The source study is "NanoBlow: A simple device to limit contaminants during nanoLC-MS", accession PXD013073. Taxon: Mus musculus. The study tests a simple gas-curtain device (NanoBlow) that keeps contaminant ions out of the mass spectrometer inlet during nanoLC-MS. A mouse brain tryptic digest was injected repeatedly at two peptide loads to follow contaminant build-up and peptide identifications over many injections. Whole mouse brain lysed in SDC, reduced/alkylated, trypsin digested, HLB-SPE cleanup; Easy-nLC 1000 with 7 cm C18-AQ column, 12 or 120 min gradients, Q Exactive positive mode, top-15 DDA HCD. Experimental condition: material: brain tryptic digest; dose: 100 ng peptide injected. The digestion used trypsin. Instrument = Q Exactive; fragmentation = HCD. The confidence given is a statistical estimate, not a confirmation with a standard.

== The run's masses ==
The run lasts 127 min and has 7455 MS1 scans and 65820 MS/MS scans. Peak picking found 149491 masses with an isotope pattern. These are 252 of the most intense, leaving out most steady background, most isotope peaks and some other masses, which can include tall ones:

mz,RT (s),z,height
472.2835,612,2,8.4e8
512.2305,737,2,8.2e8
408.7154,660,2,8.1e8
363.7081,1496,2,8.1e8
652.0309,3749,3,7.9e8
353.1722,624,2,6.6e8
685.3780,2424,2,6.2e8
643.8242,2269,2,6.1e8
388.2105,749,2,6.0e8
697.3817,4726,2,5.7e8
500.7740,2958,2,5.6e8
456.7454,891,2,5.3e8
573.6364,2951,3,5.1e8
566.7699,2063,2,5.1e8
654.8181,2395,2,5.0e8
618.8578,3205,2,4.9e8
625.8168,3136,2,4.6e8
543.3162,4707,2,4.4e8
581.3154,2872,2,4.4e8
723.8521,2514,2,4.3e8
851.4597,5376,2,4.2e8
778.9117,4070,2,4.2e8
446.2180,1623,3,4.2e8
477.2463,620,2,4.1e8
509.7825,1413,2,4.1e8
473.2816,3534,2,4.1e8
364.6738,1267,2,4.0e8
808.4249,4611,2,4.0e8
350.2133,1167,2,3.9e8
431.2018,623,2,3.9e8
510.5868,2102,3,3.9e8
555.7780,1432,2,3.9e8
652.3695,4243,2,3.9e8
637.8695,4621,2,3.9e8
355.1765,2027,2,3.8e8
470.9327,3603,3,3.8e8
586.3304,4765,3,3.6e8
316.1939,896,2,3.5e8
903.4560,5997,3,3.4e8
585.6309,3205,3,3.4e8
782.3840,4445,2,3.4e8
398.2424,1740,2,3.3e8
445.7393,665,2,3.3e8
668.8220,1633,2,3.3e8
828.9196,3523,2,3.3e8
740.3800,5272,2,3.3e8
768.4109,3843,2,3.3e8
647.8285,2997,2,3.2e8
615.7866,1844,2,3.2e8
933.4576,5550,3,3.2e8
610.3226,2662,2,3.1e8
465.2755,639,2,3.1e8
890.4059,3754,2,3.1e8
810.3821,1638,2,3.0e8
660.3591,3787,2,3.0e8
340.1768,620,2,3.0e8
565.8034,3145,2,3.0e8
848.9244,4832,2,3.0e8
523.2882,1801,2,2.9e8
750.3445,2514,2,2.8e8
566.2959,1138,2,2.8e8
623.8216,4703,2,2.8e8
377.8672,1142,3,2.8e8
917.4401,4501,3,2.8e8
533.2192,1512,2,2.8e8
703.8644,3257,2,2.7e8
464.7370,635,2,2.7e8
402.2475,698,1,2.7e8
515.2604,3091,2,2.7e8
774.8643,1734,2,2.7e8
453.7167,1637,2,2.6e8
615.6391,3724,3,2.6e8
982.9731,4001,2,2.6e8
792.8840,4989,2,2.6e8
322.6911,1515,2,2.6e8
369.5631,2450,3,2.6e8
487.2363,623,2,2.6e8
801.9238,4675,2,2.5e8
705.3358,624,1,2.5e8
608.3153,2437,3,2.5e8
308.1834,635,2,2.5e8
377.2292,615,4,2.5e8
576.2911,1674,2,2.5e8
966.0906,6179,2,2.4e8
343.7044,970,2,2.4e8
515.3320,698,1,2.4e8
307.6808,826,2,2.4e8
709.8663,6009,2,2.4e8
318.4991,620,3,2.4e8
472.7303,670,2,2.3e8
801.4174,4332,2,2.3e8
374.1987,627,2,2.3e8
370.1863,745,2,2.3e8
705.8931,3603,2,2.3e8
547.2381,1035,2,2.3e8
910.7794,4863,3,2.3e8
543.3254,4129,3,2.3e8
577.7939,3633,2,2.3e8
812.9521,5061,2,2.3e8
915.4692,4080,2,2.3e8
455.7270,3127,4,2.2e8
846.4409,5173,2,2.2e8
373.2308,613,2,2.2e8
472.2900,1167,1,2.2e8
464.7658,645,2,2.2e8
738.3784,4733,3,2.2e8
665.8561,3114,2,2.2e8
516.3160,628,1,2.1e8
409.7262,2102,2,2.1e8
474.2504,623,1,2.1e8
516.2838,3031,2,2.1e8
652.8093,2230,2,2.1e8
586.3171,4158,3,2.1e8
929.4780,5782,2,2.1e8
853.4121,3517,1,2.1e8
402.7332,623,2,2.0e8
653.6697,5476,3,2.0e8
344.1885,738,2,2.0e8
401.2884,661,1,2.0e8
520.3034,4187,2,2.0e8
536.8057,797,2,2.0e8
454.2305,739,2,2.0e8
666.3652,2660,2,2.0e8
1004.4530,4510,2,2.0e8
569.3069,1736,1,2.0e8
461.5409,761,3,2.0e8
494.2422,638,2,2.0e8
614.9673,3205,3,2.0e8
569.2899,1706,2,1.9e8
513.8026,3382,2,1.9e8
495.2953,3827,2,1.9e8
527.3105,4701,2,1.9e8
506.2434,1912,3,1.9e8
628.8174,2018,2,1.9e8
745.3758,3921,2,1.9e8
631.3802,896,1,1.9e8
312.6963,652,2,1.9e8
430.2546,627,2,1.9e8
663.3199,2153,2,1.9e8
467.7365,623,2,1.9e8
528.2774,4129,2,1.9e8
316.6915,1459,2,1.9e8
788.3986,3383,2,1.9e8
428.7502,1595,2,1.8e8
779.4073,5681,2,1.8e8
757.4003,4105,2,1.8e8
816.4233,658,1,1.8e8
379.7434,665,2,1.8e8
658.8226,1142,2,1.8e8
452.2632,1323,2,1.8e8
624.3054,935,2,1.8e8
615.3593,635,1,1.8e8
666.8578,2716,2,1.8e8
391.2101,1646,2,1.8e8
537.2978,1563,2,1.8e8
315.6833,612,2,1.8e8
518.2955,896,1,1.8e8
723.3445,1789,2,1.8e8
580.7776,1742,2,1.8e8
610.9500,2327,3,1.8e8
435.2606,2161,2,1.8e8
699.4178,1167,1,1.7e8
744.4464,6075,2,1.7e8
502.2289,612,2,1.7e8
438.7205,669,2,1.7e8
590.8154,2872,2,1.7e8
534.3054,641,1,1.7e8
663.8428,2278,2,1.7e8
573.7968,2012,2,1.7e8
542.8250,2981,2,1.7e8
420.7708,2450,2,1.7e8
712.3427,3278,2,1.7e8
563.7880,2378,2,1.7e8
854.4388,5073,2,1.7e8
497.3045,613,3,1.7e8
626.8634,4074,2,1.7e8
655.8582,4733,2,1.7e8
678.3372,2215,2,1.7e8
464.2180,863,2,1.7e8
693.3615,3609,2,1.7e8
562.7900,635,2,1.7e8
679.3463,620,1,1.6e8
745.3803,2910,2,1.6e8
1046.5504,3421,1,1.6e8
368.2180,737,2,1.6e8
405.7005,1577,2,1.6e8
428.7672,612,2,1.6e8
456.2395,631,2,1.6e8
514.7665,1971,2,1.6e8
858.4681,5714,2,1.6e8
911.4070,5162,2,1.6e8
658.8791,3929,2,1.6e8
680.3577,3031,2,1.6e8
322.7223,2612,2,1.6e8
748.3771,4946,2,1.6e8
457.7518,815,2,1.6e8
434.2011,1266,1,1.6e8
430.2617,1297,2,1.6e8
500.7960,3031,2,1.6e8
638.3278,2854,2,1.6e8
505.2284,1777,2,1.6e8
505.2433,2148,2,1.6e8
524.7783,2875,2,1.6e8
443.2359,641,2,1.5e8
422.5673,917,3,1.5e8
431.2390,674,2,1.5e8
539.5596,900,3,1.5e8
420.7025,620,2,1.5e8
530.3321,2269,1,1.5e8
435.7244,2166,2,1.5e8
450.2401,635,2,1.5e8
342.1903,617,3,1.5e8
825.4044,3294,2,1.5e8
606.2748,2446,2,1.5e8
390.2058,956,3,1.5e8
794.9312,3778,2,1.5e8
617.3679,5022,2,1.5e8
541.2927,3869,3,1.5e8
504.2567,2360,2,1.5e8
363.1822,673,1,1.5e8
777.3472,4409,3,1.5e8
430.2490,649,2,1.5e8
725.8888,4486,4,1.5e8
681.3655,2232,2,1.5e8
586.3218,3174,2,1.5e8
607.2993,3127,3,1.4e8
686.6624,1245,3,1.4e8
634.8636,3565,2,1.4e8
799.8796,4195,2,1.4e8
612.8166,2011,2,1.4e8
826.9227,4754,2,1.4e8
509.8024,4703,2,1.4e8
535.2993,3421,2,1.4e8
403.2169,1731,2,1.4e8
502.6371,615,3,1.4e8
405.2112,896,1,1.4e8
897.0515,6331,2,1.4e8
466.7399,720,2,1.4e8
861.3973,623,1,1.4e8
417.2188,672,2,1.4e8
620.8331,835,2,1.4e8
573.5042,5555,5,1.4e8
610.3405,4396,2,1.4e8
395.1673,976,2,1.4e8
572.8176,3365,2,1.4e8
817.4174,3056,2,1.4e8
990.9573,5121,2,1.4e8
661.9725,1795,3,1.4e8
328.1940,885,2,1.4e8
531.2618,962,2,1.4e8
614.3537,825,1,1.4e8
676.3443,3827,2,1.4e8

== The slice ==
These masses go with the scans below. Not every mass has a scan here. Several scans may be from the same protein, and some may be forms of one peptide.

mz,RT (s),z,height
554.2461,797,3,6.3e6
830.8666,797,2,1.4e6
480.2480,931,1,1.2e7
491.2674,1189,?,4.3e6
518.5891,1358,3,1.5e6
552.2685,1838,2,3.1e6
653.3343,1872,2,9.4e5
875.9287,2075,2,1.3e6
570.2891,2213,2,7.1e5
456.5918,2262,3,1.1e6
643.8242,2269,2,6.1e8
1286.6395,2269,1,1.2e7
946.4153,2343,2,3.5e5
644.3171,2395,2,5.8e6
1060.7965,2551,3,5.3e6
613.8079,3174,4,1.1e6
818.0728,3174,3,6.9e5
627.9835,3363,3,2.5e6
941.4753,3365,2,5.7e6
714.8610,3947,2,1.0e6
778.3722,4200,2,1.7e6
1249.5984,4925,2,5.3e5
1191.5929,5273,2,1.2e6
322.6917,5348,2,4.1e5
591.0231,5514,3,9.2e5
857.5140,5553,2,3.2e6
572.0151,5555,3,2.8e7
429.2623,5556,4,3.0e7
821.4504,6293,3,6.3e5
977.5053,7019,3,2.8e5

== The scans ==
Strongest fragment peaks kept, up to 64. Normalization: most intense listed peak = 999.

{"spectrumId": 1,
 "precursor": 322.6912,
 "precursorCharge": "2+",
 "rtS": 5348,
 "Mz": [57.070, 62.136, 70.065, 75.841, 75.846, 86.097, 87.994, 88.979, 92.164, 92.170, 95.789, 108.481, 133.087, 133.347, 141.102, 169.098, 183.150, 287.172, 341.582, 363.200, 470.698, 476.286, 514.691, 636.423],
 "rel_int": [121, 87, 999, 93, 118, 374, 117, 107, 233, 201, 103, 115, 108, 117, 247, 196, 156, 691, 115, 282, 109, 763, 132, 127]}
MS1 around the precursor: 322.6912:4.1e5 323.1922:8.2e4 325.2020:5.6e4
Assignments: y5 at 476.286; y6^2+ at 287.172; b2 at 169.098; a2 at 141.102; imm P at 70.065
Suggested sequence: APKGGSK (prob. 75%)

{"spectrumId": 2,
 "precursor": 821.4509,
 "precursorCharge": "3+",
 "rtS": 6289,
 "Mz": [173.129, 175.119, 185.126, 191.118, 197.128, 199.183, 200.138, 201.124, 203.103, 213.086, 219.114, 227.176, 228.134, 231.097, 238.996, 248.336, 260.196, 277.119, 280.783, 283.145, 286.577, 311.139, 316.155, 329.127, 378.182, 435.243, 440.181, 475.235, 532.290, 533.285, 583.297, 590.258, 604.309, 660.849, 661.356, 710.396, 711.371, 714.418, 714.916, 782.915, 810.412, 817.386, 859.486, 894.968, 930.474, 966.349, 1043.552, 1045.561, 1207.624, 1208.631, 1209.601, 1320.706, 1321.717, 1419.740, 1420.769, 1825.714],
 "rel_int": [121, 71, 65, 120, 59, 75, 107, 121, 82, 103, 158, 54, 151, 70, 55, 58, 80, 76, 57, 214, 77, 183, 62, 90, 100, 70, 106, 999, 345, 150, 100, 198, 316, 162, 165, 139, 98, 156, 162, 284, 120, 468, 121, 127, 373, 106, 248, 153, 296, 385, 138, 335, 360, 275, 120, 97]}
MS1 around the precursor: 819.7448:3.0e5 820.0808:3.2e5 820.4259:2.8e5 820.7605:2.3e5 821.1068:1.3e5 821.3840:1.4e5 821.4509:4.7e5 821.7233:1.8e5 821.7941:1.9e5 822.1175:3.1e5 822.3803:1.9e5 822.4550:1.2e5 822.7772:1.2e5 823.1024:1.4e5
Assignments: y3 at 378.182; y4 at 475.235; y5 at 590.258; y7 at 817.386; y8 at 930.474; y9 at 1043.552; b2 at 219.114; b5 at 583.297; b11 at 1207.624; b11^2+ at 604.309; b12 at 1320.706; b12^2+ at 660.849; b13 at 1419.740; b13^2+ at 710.396; y2-H2O at 200.138; y2-NH3 at 201.124; b5-H2O^2+ at 283.145; a2 at 191.118; LI-CO internal at 199.183; DP internal at 213.086; LI internal at 227.176; LN internal at 228.134; PC(+57.02)A internal at 329.127; b12^2+ 13C at 661.356; b11 13C at 1208.631; b12 13C at 1321.717
Suggested sequence: FALNHPELVEGLVLINIDPC(+57.02)AK (prob. 90%)

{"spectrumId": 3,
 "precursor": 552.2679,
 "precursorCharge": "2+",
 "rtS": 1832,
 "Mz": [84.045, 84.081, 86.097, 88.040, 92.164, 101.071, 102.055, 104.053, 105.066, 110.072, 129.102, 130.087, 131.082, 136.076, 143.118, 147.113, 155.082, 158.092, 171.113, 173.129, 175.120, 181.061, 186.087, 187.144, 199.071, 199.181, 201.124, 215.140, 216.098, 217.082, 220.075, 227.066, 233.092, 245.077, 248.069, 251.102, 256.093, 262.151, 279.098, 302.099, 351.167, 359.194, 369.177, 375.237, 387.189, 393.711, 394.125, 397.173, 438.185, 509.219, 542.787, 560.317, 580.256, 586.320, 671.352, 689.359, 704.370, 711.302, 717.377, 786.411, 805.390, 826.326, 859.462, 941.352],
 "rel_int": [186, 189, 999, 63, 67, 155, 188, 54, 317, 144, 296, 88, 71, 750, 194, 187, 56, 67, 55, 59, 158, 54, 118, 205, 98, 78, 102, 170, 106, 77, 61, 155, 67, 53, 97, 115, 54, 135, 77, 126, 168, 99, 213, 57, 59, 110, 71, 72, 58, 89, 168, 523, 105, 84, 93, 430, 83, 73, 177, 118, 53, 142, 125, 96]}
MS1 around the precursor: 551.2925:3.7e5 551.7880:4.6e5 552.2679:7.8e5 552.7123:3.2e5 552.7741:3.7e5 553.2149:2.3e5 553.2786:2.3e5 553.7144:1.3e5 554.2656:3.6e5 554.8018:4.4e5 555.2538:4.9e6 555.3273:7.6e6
Assignments: y1 at 175.120; y2 at 262.151; y3 at 375.237; y5 at 560.317; y6 at 689.359; y8 at 859.462; b2 at 245.077; b3 at 302.099; y1-NH3 at 158.092; y6-H2O at 671.352; b2-H2O at 227.066; b4-H2O at 397.173; b7-H2O at 711.302; a1 at 102.055; a2 at 217.082; imm E-H2O at 84.045; imm L/I at 86.097; imm D at 88.040; imm Q at 101.071
Suggested sequence: EDGLEGQISR (prob. 99%)
Looks chimeric with: YDDMAAC(+57.02)MK [z=2] - y1 at 147.113; b2 at 279.098; b3 at 394.125; y3 at 438.185; y4 at 509.219; y5 at 580.256; y7 at 826.326; y8 at 941.352

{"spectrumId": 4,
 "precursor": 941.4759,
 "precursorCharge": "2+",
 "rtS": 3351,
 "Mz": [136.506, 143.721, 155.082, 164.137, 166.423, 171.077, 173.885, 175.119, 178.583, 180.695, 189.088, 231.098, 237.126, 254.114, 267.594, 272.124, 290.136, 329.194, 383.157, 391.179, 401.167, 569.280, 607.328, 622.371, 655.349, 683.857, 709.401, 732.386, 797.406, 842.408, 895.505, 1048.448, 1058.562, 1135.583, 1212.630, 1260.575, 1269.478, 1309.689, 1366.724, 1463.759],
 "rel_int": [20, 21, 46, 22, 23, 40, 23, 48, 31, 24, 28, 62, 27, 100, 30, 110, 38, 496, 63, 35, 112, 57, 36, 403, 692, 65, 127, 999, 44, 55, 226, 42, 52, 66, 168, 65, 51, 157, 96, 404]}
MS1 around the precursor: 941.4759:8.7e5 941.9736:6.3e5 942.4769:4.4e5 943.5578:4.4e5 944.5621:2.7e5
Assignments: y1 at 175.119; y3 at 329.194; y6 at 622.371; y7 at 709.401; y9 at 895.505; y10 at 1058.562; y12 at 1212.630; y13 at 1309.689; y13^2+ at 655.349; y14 at 1366.724; y14^2+ at 683.857; y15 at 1463.759; y15^2+ at 732.386; b2 at 189.088; b3 at 290.136; b13 at 1260.575; b2-H2O at 171.077; b3-H2O at 272.124; b4-H2O at 401.167; PG internal at 155.082; TE internal at 231.098
Suggested sequence: STTEPGPPGYSVSPPVPGR (prob. 99%)

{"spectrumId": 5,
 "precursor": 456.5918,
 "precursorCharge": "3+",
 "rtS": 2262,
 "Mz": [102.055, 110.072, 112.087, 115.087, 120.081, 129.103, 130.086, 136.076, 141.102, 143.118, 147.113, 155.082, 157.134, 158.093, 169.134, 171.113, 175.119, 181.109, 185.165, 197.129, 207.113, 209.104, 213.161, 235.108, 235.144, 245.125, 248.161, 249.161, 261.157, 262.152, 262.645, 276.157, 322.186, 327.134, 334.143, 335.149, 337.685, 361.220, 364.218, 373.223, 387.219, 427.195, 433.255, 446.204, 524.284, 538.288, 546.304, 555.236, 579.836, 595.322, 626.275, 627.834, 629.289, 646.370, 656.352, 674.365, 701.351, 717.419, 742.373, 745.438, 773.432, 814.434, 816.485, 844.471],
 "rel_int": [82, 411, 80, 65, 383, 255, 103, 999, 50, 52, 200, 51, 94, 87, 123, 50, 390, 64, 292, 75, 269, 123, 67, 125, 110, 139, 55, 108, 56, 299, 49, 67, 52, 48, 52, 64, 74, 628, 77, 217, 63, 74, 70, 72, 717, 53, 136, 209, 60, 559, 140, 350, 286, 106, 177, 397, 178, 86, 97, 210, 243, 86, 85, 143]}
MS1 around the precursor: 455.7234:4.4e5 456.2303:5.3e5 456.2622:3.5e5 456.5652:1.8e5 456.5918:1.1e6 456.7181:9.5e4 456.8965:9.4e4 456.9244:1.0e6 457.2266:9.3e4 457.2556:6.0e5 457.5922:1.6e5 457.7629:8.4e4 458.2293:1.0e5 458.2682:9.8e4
Assignments: y1 at 175.119; y2 at 262.152; y3 at 361.220; y4 at 524.284; y4^2+ at 262.645; y5 at 595.322; y10^2+ at 546.304; y11^2+ at 627.834; b3 at 433.255; b6 at 674.365; b6^2+ at 337.685; b7 at 773.432; b7^2+ at 387.219; b8 at 844.471; y1-NH3 at 158.093; y2-NH3 at 245.125; b6-H2O at 656.352; a2 at 249.161; a6 at 646.370; a7 at 745.438; VA-CO internal at 143.118; PG internal at 155.082; VA internal at 171.113; AY-CO internal at 207.113; AY internal at 235.108; imm R-NH3 at 112.087; imm Y at 136.076
Suggested sequence: LYRPGSVAYVSR (prob. 99%)
Looks chimeric with: RLDEDLAGYC(+57.02)R [z=3] - y2 at 335.149; y4 at 555.236; y5 at 626.275; b5 at 629.289; b6 at 742.373

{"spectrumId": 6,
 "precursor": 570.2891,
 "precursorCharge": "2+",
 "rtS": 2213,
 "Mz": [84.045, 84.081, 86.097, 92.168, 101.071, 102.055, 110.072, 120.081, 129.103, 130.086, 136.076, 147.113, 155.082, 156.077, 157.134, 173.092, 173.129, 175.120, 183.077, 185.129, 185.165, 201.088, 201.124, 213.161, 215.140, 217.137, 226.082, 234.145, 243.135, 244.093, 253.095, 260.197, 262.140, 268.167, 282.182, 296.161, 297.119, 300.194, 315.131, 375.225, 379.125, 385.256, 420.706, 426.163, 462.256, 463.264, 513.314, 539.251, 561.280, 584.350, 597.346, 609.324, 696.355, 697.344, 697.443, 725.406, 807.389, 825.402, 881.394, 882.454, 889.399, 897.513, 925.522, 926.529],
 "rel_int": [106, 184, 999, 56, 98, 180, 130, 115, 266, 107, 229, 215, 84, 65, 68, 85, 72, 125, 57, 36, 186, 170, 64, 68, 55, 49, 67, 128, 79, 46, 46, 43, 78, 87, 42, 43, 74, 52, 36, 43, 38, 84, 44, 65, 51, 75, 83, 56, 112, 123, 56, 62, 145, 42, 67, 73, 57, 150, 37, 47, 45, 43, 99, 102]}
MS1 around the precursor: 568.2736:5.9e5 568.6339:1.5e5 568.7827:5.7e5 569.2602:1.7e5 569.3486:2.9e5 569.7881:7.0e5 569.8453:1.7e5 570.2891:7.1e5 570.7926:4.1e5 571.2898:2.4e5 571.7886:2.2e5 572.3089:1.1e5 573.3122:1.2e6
Assignments: y1 at 147.113; y2 at 234.145; y4 at 462.256; y5 at 609.324; y8 at 882.454; y1-H2O at 129.103; y1-NH3 at 130.086; y5-H2O^2+ at 296.161; b8-NH3 at 889.399; a1 at 101.071; parent-H2O^2+ at 561.280; imm E-H2O at 84.045; imm K-NH3 at 84.081; imm L/I at 86.097; imm E at 102.055; imm F at 120.081
Suggested sequence: QESSVFLDSK (prob. 90%); alternatively EAIEGTYIDK as its M+1 isotope (prob. 5%)

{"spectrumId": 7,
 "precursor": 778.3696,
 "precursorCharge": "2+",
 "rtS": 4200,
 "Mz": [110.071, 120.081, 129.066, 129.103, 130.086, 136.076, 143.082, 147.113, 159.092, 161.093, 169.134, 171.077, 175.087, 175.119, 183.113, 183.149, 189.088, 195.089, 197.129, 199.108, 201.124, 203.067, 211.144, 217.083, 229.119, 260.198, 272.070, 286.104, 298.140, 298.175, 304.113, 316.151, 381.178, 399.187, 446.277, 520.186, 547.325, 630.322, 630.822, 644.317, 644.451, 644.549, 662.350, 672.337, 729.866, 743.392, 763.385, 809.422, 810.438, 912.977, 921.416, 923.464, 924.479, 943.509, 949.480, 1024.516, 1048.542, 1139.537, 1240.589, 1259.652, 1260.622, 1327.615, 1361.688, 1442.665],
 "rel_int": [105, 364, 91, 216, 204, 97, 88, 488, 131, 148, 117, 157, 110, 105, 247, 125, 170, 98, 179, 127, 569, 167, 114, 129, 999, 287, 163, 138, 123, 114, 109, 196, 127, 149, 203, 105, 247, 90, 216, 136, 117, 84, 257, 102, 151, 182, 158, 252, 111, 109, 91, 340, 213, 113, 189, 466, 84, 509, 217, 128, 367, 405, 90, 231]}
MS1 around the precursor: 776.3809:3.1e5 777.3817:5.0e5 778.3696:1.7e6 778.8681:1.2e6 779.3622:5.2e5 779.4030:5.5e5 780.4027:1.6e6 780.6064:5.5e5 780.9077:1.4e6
Assignments: y1 at 147.113; y2 at 260.198; y3 at 446.277; y4 at 547.325; y5 at 662.350; y6 at 809.422; y7 at 923.464; y8 at 1024.516; y9 at 1139.537; y10 at 1240.589; y11 at 1327.615; b2 at 229.119; b3 at 316.151; y1-H2O at 129.103; y1-NH3 at 130.086; b3-H2O at 298.140; b4-H2O at 399.187; a2 at 201.124; ST-CO internal at 161.093; ST-H2O internal at 171.077; ST internal at 189.088; DS internal at 203.067; TD internal at 217.083; DST-H2O internal at 286.104; DST internal at 304.113; imm F at 120.081; imm W at 159.092
Suggested sequence: LDSTDTNFDTWIK (prob. 99%)

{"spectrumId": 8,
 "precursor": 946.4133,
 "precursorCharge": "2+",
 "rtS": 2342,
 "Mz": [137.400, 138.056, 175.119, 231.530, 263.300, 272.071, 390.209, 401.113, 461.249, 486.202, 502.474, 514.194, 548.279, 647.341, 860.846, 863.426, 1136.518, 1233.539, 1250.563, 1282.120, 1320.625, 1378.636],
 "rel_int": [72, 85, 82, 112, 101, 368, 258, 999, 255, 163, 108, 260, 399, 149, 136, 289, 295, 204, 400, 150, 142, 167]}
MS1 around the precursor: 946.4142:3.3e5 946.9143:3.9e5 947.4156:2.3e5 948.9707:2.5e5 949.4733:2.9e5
Assignments: y1 at 175.119; y3 at 390.209; y4 at 461.249; y5 at 548.279; y6 at 647.341; y8 at 863.426; y11 at 1136.518; y12 at 1250.563; y13 at 1378.636; b2 at 272.071; b3 at 401.113; b4 at 514.194; y12-NH3 at 1233.539; a4 at 486.202
Suggested sequence: C(+57.02)Q(-17.03)EIQNGSESEVSASQR (prob. 75%)

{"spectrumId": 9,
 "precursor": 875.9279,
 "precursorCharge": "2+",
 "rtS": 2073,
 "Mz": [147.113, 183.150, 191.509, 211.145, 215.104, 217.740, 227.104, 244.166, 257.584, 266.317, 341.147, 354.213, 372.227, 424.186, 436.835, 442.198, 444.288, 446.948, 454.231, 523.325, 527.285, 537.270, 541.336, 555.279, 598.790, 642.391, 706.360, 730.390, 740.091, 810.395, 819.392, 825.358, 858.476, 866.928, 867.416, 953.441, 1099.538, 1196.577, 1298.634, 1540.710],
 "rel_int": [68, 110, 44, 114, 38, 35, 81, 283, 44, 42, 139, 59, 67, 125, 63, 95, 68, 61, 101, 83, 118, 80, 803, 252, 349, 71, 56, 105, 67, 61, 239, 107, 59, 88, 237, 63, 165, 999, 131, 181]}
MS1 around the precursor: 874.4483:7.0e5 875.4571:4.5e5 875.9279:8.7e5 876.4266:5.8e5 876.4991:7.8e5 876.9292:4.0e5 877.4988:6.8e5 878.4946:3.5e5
Assignments: y1 at 147.113; y2 at 244.166; y3 at 372.227; y10 at 1196.577; y10^2+ at 598.790; y13 at 1540.710; y14^2+ at 819.392; b2 at 211.145; b4 at 454.231; b5 at 555.279; y3-H2O at 354.213; b5-H2O at 537.270; a2 at 183.150; a5 at 527.285; parent-H2O^2+ at 866.928; parent-NH3^2+ at 867.416; VD internal at 215.104; PE internal at 227.104; PEN internal at 341.147; PENT internal at 442.198
Suggested sequence: LPENTPPC(+57.02)QQVDQPK (prob. 99%)

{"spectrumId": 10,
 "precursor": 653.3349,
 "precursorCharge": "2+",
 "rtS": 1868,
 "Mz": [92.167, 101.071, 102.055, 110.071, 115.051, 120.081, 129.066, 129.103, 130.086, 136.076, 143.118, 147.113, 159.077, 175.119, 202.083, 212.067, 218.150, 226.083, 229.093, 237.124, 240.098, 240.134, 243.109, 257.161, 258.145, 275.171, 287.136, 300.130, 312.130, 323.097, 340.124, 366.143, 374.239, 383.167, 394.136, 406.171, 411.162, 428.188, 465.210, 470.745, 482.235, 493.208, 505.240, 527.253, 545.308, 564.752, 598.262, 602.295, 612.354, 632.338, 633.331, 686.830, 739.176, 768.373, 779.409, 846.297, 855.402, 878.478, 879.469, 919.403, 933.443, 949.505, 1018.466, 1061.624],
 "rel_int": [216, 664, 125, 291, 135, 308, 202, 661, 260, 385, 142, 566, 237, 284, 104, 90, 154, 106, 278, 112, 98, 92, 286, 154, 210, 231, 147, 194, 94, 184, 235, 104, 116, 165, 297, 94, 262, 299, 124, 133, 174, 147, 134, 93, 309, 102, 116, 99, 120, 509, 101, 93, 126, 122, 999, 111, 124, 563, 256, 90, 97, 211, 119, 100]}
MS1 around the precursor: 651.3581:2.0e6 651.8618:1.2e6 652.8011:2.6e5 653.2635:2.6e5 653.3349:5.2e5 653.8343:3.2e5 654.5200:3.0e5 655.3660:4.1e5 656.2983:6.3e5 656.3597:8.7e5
Assignments: y1 at 147.113; y2 at 275.171; y3 at 374.239; y5 at 545.308; y6 at 632.338; y7 at 779.409; y8 at 878.478; y9 at 949.505; b2 at 129.066; b3 at 243.109; b5 at 428.188; b6 at 527.253; y1-H2O at 129.103; y1-NH3 at 130.086; y2-H2O at 257.161; y2-NH3 at 258.145; b3-NH3 at 226.083; b4-NH3 at 340.124; b5-NH3 at 411.162; a2 at 101.071; NN internal at 229.093; ANN internal at 300.130; FSGN internal at 406.171; imm F at 120.081
Suggested sequence: GANNAVFSGNVQK (prob. 99%)

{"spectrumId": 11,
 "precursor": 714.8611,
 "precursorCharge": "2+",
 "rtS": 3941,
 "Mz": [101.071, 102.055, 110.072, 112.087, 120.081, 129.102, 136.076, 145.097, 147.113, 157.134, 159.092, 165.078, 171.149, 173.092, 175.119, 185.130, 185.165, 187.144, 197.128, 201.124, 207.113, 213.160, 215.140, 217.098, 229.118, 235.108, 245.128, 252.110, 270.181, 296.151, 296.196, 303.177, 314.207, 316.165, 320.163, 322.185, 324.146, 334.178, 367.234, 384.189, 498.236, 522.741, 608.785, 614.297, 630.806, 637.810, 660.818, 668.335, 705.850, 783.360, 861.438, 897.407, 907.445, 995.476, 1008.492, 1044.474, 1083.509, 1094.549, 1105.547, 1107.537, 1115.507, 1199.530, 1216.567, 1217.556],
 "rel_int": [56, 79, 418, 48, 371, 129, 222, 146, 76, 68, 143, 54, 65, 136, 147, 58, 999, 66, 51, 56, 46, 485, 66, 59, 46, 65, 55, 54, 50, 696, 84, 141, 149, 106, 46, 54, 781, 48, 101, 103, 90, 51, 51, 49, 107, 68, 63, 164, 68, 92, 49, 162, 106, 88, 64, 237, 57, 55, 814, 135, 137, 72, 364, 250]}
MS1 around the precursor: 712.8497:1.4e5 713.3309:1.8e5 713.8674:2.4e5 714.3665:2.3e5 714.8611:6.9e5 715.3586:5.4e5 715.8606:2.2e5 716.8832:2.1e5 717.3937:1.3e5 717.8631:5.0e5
Assignments: y3 at 384.189; y4 at 498.236; y6 at 668.335; y7 at 783.360; y8 at 897.407; y9 at 1044.474; y9^2+ at 522.741; y10 at 1115.507; y11 at 1216.567; y11^2+ at 608.785; b2 at 213.160; b3 at 314.207; y2-H2O at 229.118; y11-NH3 at 1199.530; b3-H2O at 296.196; b4-H2O at 367.234; a2 at 185.165; parent-H2O^2+ at 705.850; TA-CO internal at 145.097; TA internal at 173.092; IT-CO internal at 187.144; IT-H2O internal at 197.128; IT internal at 215.140; NH internal at 252.110; TAF internal at 320.163; imm H at 110.072; imm F at 120.081
Suggested sequence: VITAFNDGLNHLD (prob. 99%)

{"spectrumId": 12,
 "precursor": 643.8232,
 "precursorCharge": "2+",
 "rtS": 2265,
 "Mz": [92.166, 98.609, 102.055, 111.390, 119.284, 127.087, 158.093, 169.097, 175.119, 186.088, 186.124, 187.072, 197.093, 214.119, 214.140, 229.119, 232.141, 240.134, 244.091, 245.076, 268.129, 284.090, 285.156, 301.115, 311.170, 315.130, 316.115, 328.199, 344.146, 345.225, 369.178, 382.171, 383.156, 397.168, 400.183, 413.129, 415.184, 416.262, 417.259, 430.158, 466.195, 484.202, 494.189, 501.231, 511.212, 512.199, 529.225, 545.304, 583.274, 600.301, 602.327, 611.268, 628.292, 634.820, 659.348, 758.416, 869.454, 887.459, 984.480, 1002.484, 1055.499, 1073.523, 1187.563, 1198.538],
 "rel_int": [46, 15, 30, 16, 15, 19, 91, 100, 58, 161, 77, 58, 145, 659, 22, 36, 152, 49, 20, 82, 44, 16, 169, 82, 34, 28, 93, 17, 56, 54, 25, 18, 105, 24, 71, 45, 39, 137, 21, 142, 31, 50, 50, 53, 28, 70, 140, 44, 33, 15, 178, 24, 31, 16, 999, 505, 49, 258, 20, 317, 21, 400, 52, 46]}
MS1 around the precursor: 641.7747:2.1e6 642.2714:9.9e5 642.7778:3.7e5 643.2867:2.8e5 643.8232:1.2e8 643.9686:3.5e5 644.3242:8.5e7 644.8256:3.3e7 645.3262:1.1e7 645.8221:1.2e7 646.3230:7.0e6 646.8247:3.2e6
Assignments: y1 at 175.119; y2 at 232.141; y3 at 345.225; y4 at 416.262; y5 at 545.304; y6 at 602.327; y7 at 659.348; y8 at 758.416; y9 at 887.459; y10 at 1002.484; y11 at 1073.523; y12 at 1187.563; b2 at 214.119; b3 at 285.156; b4 at 400.183; b5 at 529.225; b6 at 628.292; b11 at 1055.499; y1-NH3 at 158.093; y3-NH3 at 328.199; y9-H2O at 869.454; y10-H2O at 984.480; b2-NH3 at 197.093; b3-NH3 at 268.129; b4-H2O at 382.171; b4-NH3 at 383.156; b5-H2O at 511.212; b5-NH3 at 512.199; b6-NH3 at 611.268; a2 at 186.124; a5 at 501.231; a6 at 600.301; parent-H2O^2+ at 634.820; NA internal at 186.088; AD internal at 187.072; EV internal at 229.119; GGE internal at 244.091; DE internal at 245.076; NAD internal at 301.115; GGEA internal at 315.130; ADE internal at 316.115; DEV internal at 344.146; ADEV internal at 415.184; NADE internal at 430.158; imm E at 102.055
Suggested sequence: VNADEVGGEALGR (prob. 99%)

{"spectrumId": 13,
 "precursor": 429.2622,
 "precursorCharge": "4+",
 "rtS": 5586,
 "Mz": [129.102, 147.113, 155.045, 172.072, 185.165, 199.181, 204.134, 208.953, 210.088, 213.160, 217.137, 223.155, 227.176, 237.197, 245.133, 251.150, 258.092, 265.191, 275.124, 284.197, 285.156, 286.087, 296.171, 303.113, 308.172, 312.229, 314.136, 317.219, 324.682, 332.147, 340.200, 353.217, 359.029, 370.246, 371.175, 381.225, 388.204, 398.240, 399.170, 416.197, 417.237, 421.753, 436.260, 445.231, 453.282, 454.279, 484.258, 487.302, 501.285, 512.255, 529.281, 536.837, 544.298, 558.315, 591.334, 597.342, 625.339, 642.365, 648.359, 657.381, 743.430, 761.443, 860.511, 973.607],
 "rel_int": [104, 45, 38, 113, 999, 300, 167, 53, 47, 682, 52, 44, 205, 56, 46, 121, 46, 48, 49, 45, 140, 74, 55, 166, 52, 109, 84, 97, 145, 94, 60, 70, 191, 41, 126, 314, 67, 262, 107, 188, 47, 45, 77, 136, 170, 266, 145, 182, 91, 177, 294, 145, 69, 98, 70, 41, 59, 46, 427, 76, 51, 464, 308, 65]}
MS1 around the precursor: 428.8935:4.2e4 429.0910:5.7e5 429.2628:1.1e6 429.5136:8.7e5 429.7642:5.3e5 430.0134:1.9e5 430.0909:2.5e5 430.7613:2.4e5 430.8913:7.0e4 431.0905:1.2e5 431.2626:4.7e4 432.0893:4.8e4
Assignments: y1 at 147.113; y2 at 204.134; y3 at 317.219; y4 at 454.279; y5 at 591.334; y5^2+ at 296.171; y6 at 648.359; y6^2+ at 324.682; y7 at 761.443; y7^2+ at 381.225; y8 at 860.511; y9^2+ at 487.302; y10^2+ at 536.837; b2 at 227.176; b3 at 284.197; b4 at 398.240; b5 at 529.281; b6 at 642.365; y1-H2O at 129.102; b5-NH3 at 512.255; b6-NH3 at 625.339; a2 at 199.181; a4 at 370.246; a5 at 501.285; GN internal at 172.072; IV-CO internal at 185.165; IV internal at 213.160; MI-CO internal at 217.137; HL-CO internal at 223.155; MI internal at 245.133; HL internal at 251.150; HH internal at 275.124; LGN internal at 285.156; GNM internal at 303.113; LGH internal at 308.172; VIV internal at 312.229; GHH internal at 332.147; LGNM internal at 416.197; LGHH internal at 445.231
Suggested sequence: LLGNMIVIVLGHHLGK (prob. 99%)

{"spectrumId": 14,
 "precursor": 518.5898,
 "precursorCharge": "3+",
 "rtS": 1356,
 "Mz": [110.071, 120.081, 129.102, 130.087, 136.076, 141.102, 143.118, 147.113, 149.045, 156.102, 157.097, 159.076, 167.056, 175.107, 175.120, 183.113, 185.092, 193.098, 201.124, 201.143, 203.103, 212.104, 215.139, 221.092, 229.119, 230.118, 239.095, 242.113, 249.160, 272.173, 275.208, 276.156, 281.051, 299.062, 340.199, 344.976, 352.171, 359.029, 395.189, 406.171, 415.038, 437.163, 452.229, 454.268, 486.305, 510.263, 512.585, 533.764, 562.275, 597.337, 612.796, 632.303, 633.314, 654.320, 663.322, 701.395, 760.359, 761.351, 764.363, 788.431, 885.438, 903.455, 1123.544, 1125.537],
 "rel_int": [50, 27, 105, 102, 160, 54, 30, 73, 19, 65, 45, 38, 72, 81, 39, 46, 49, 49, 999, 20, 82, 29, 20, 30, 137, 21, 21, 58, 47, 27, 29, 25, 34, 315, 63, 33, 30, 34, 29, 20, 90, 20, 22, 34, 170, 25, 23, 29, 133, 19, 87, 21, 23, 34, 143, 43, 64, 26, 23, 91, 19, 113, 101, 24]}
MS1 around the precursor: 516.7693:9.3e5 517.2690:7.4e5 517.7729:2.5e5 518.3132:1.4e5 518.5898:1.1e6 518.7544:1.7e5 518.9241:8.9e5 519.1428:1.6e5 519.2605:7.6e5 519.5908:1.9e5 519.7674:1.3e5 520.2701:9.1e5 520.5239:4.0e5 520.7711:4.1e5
Assignments: y1 at 147.113; y2 at 275.208; y4 at 486.305; y6 at 701.395; y7 at 788.431; y8 at 903.455; y8^2+ at 452.229; y9^2+ at 533.764; y10 at 1123.544; y10^2+ at 562.275; y11^2+ at 612.796; y12^2+ at 663.322; b2 at 229.119; y1-H2O at 129.102; y1-NH3 at 130.087; y5-NH3 at 597.337; y8-H2O at 885.438; y12-H2O^2+ at 654.320; a2 at 201.124; parent-H2O^3+ at 512.585; TG internal at 159.076; TT-CO internal at 175.107; TT-H2O internal at 185.092; GY-CO internal at 193.098; TT internal at 203.103; PN internal at 212.104; IT internal at 215.139; GY internal at 221.092; PNK internal at 340.199; imm Y at 136.076
Suggested sequence: DITTGYDSSQPNKK (prob. 99%)

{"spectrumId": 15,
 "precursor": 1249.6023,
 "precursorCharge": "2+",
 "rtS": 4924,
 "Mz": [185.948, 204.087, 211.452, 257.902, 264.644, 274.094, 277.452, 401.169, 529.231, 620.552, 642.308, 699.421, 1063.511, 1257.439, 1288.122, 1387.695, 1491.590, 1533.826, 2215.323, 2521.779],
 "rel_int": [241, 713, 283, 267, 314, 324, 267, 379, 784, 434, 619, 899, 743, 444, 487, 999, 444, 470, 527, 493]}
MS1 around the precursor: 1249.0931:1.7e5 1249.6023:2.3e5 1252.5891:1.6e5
Assignments: y6 at 699.421; y12 at 1387.695
Suggested sequence: VLM(+15.99)EDDDLYSC(+57.02)VVENPISQVR as its M+1 isotope (prob. 50%)

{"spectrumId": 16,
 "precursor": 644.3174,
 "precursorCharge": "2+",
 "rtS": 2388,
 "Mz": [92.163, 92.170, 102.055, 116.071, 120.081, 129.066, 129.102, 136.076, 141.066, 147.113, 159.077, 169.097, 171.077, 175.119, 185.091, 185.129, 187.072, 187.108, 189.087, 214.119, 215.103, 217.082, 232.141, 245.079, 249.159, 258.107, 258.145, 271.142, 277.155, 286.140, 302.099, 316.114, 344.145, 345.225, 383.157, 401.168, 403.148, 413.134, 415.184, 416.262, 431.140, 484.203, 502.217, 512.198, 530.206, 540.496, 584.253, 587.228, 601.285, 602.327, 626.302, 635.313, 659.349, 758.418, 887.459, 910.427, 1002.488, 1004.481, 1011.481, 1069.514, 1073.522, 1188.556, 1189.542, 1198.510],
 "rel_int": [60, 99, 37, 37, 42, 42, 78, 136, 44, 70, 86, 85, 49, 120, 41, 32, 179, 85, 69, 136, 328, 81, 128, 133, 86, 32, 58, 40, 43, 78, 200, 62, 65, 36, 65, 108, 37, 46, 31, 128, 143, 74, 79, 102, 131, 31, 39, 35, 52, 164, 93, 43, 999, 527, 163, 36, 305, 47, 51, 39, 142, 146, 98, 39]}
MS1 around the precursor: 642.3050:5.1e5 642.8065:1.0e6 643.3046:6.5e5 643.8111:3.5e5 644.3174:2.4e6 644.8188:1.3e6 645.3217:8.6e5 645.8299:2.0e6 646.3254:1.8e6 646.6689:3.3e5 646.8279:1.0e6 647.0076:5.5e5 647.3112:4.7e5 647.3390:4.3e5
Compared with scan 12, this peptide measures about 0.99 Da heavier. Shared peaks include that scan's y3, y4, y6, y7, y8, y9, y10 and y11. Shifted by that mass: scan 12's b2 to 215.103, b3 to 286.140, b4 to 401.168, b5 to 530.206, y12 to 1188.556.
Assignments: y1 at 175.119; y2 at 232.141; y3 at 345.225; y4 at 416.262; y6 at 602.327; y7 at 659.349; y8 at 758.418; y9 at 887.459; y10 at 1002.488; y11 at 1073.522; y12 at 1188.556; b2 at 215.103; b3 at 286.140; b4 at 401.168; b5 at 530.206; b4-H2O at 383.157; b5-H2O at 512.198; a2 at 187.108; a3 at 258.145; a5 at 502.217; parent-H2O^2+ at 635.313; N(+0.98)A-CO internal at 159.077; AL internal at 185.129; N(+0.98)A internal at 187.072; VGG internal at 214.119; DE-CO internal at 217.082; DE internal at 245.079; GEA internal at 258.107; N(+0.98)AD internal at 302.099; ADE internal at 316.114; DEV internal at 344.145; ADEV internal at 415.184; N(+0.98)ADE internal at 431.140; imm E at 102.055
Suggested sequence: VN(+0.98)ADEVGGEALGR (prob. 99%)

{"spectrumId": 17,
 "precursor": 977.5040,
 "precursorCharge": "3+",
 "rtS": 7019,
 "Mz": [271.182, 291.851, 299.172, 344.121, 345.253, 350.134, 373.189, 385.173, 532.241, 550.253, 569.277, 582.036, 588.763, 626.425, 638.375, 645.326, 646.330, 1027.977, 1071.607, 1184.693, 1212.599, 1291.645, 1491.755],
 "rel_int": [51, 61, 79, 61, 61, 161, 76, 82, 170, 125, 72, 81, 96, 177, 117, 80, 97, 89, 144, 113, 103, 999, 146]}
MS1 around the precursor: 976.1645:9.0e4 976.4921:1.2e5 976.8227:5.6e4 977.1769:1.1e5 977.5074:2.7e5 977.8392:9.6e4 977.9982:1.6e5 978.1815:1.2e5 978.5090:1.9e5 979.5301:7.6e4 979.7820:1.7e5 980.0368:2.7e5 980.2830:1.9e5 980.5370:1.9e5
Assignments: y11 at 1291.645; y11^2+ at 646.330; b13-NH3 at 1491.755
Suggested sequence: LC(+57.02)ERETPPDALILESPFTNIREEAK as its M+2 isotope (prob. 60%)

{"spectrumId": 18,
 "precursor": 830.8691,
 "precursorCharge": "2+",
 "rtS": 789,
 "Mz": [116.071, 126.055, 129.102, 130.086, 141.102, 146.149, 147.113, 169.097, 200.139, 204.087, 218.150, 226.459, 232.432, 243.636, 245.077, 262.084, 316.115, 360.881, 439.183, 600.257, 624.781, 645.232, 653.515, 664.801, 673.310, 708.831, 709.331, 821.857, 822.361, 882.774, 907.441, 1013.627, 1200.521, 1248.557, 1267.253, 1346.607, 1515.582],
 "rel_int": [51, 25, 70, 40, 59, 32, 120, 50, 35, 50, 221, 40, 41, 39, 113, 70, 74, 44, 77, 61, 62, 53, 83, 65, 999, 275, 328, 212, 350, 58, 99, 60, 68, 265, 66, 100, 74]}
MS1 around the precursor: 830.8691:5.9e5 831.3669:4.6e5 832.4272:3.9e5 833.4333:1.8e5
Assignments: y1 at 147.113; y2 at 218.150; y8 at 907.441; y11 at 1248.557; y11^2+ at 624.781; y12^2+ at 673.310; y13^2+ at 708.831; b2 at 245.077; b3 at 316.115; y1-H2O at 129.102; y1-NH3 at 130.086; y2-H2O at 200.139; y12-NH3^2+ at 664.801; parent-H2O^2+ at 821.857; parent-NH3^2+ at 822.361; AP-CO internal at 141.102; AP internal at 169.097; PPED internal at 439.183; y13^2+ 13C at 709.331
Suggested sequence: EDAPPEDKESESEAK (prob. 90%)

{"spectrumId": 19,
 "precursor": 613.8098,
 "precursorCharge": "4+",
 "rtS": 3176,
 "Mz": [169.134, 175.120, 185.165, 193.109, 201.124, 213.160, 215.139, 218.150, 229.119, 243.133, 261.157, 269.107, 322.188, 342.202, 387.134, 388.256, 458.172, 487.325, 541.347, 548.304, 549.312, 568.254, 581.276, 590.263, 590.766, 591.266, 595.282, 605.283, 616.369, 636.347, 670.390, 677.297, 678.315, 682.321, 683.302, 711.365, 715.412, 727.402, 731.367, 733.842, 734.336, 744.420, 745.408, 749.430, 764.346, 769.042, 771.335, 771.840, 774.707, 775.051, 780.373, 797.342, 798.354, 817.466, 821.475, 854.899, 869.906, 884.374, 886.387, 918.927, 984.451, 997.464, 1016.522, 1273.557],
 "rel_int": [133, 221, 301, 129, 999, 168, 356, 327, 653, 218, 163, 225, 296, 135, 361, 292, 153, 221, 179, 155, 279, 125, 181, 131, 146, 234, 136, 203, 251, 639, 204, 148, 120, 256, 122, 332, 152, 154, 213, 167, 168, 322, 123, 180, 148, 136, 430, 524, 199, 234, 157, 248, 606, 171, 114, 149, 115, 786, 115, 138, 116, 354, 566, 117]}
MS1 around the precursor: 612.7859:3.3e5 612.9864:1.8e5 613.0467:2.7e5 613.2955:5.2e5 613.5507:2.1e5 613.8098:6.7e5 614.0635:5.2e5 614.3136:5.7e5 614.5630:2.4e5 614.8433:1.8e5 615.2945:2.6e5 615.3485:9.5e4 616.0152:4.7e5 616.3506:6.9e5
Assignments: y2 at 218.150; y4 at 388.256; y5 at 487.325; y6 at 616.369; y7 at 744.420; y22^3+ at 780.373; b2 at 243.133; b12^2+ at 595.282; b14^2+ at 733.842; b15^2+ at 798.354; b16^2+ at 854.899; b17^2+ at 918.927; y2-NH3 at 201.124; y7-NH3 at 727.402; a2 at 215.139
Suggested sequence: LEEGHSSAVAAHYNELQEVGLAK (prob. 90%)

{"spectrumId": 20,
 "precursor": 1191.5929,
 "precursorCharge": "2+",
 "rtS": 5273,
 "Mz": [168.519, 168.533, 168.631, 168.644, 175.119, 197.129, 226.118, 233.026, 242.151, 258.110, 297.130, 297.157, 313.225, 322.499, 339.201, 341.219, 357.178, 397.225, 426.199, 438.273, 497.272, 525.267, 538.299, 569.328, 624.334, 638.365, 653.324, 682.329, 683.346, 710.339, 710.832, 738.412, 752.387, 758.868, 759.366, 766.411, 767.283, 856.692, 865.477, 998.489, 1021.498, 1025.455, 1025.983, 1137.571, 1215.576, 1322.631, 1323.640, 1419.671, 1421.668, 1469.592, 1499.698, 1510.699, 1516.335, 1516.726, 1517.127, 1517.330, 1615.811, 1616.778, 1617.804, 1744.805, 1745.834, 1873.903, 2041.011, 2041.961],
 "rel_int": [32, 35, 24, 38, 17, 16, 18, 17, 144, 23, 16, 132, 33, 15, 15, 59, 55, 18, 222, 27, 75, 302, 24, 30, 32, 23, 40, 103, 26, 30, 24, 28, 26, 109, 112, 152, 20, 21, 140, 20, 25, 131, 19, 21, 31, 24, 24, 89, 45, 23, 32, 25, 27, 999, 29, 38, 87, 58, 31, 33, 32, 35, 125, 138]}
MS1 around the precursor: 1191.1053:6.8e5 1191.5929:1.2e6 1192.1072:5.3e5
Assignments: y1 at 175.119; y5 at 682.329; y8 at 1025.455; y11 at 1322.631; y12 at 1419.671; y12^2+ at 710.339; y13 at 1516.726; y13^2+ at 758.868; y14 at 1615.811; y18 at 2041.011; b3 at 242.151; b4 at 341.219; b5 at 438.273; b8 at 766.411; b9 at 865.477; y13-NH3 at 1499.698; a4 at 313.225; a8 at 738.412; VP internal at 197.129; QE internal at 258.110; PAQ internal at 297.157; QEV internal at 357.178; PAQE internal at 426.199; PAQEV internal at 525.267; y13^2+ 13C at 759.366; y11 13C at 1323.640
Suggested sequence: GAIVPAQEVPPPTVPMDYSWAR as its M+1 isotope (prob. 20%); alternatively GAIVPAQ(+0.98)EVPPPTVPMDYSWAR (prob. 15%)

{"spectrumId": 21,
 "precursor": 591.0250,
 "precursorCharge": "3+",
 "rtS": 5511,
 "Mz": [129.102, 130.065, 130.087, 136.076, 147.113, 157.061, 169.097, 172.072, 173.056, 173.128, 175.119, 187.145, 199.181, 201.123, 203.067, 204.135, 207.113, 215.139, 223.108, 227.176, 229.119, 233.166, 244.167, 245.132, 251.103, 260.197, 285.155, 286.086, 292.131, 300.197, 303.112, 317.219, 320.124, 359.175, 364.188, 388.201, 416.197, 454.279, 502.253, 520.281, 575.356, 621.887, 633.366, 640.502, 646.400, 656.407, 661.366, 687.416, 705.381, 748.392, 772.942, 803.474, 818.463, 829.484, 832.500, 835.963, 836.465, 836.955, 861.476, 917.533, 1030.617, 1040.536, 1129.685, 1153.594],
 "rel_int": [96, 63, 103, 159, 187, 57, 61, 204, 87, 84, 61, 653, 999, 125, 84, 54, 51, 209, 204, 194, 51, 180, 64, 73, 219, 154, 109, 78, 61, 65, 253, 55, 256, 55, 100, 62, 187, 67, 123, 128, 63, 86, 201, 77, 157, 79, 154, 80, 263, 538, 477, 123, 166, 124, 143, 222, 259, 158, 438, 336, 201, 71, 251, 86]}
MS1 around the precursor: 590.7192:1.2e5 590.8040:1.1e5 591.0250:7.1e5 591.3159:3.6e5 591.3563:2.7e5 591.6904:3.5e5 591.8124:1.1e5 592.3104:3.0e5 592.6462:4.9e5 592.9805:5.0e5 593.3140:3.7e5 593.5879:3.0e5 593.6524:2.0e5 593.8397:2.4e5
Compared with scan 13, the neutral mass is about 57.03 Da heavier. The peaks in common include that scan's b2, y1, y2, y3 and y4. Shifted by that mass: scan 13's y6 to 705.381, y7 to 818.463, y8 to 917.533.
Assignments: y1 at 147.113; y2 at 204.135; y3 at 317.219; y4 at 454.279; y6 at 705.381; y7 at 818.463; y8 at 917.533; y9 at 1030.617; y10 at 1129.685; y11^2+ at 621.887; y12^2+ at 687.416; y14^2+ at 772.942; y15^2+ at 829.484; b2 at 227.176; y1-H2O at 129.102; y1-NH3 at 130.087; a2 at 199.181; LGN internal at 285.155; GNM internal at 303.112; NMI internal at 359.175; LGNM internal at 416.197; LGH(+57.02)H internal at 502.253
Suggested sequence: LLGNMIVIVLGH(+57.02)HLGK (prob. 70%)

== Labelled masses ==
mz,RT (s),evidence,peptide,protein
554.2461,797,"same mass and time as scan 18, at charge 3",EDAPPEDKESESEAK,Cds2
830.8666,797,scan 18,EDAPPEDKESESEAK,Cds2
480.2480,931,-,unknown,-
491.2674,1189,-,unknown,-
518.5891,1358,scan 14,DITTGYDSSQPNKK,Pgm2l1
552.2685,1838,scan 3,EDGLEGQISR,Necab2
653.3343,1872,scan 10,GANNAVFSGNVQK,a variant or close relative of Btbd8
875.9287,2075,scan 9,LPENTPPC(+57.02)QQVDQPK,Rnmt
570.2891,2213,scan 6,QESSVFLDSK,Acap2
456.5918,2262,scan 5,LYRPGSVAYVSR,Acly
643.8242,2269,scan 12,VNADEVGGEALGR,a variant or close relative of Hbb-b1
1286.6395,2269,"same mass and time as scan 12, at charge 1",VNADEVGGEALGR,a variant or close relative of Hbb-b1
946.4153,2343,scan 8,C(+57.02)Q(-17.03)EIQNGSESEVSASQR (uncertain),"Sugt1, if the peptide is right"
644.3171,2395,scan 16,VN(+0.98)ADEVGGEALGR,a variant or close relative of Hbb-b1
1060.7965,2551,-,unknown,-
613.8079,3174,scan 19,LEEGHSSAVAAHYNELQEVGLAK,Rnmt
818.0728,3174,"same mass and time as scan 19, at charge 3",LEEGHSSAVAAHYNELQEVGLAK,Rnmt
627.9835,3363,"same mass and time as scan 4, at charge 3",STTEPGPPGYSVSPPVPGR,Hepacam
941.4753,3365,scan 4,STTEPGPPGYSVSPPVPGR,Hepacam
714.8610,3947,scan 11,VITAFNDGLNHLD,Hbb-b1 (or a close relative)
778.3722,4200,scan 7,LDSTDTNFDTWIK,Sugt1
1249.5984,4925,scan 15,VLM(+15.99)EDDDLYSC(+57.02)VVENPISQVR as its M+1 isotope (uncertain),"Hepacam, if the peptide is right"
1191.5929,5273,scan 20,GAIVPAQEVPPPTVPMDYSWAR as its M+1 isotope (only a guess),"Acly, if the peptide is right"
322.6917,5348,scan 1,APKGGSK (uncertain),"Ssr3, if the peptide is right"
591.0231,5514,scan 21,LLGNMIVIVLGH(+57.02)HLGK (uncertain),"Hbb-b1 (or a close relative), if the peptide is right"
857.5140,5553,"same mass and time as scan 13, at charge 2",LLGNMIVIVLGHHLGK,Hbb-b1 (or a close relative)
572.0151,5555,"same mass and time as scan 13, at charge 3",LLGNMIVIVLGHHLGK,Hbb-b1 (or a close relative)
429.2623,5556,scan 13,LLGNMIVIVLGHHLGK,Hbb-b1 (or a close relative)
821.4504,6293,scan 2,FALNHPELVEGLVLINIDPC(+57.02)AK,Ndrg3
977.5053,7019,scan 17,LC(+57.02)ERETPPDALILESPFTNIREEAK as its M+2 isotope (uncertain),"Abhd12, if the peptide is right"

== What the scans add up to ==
- Scans 9 and 19: 2 peptides of mRNA cap guanine-N(7) methyltransferase (Rnmt, Q9D0L8). These scans cover residues 30-44 and 130-152 of its 465 residues.
- Scans 11, 12, 13 and 16: 3 peptides of Hemoglobin subunit beta-1 (Hbb-b1, P02088) or of its close relatives. Scan 21 may belong here too.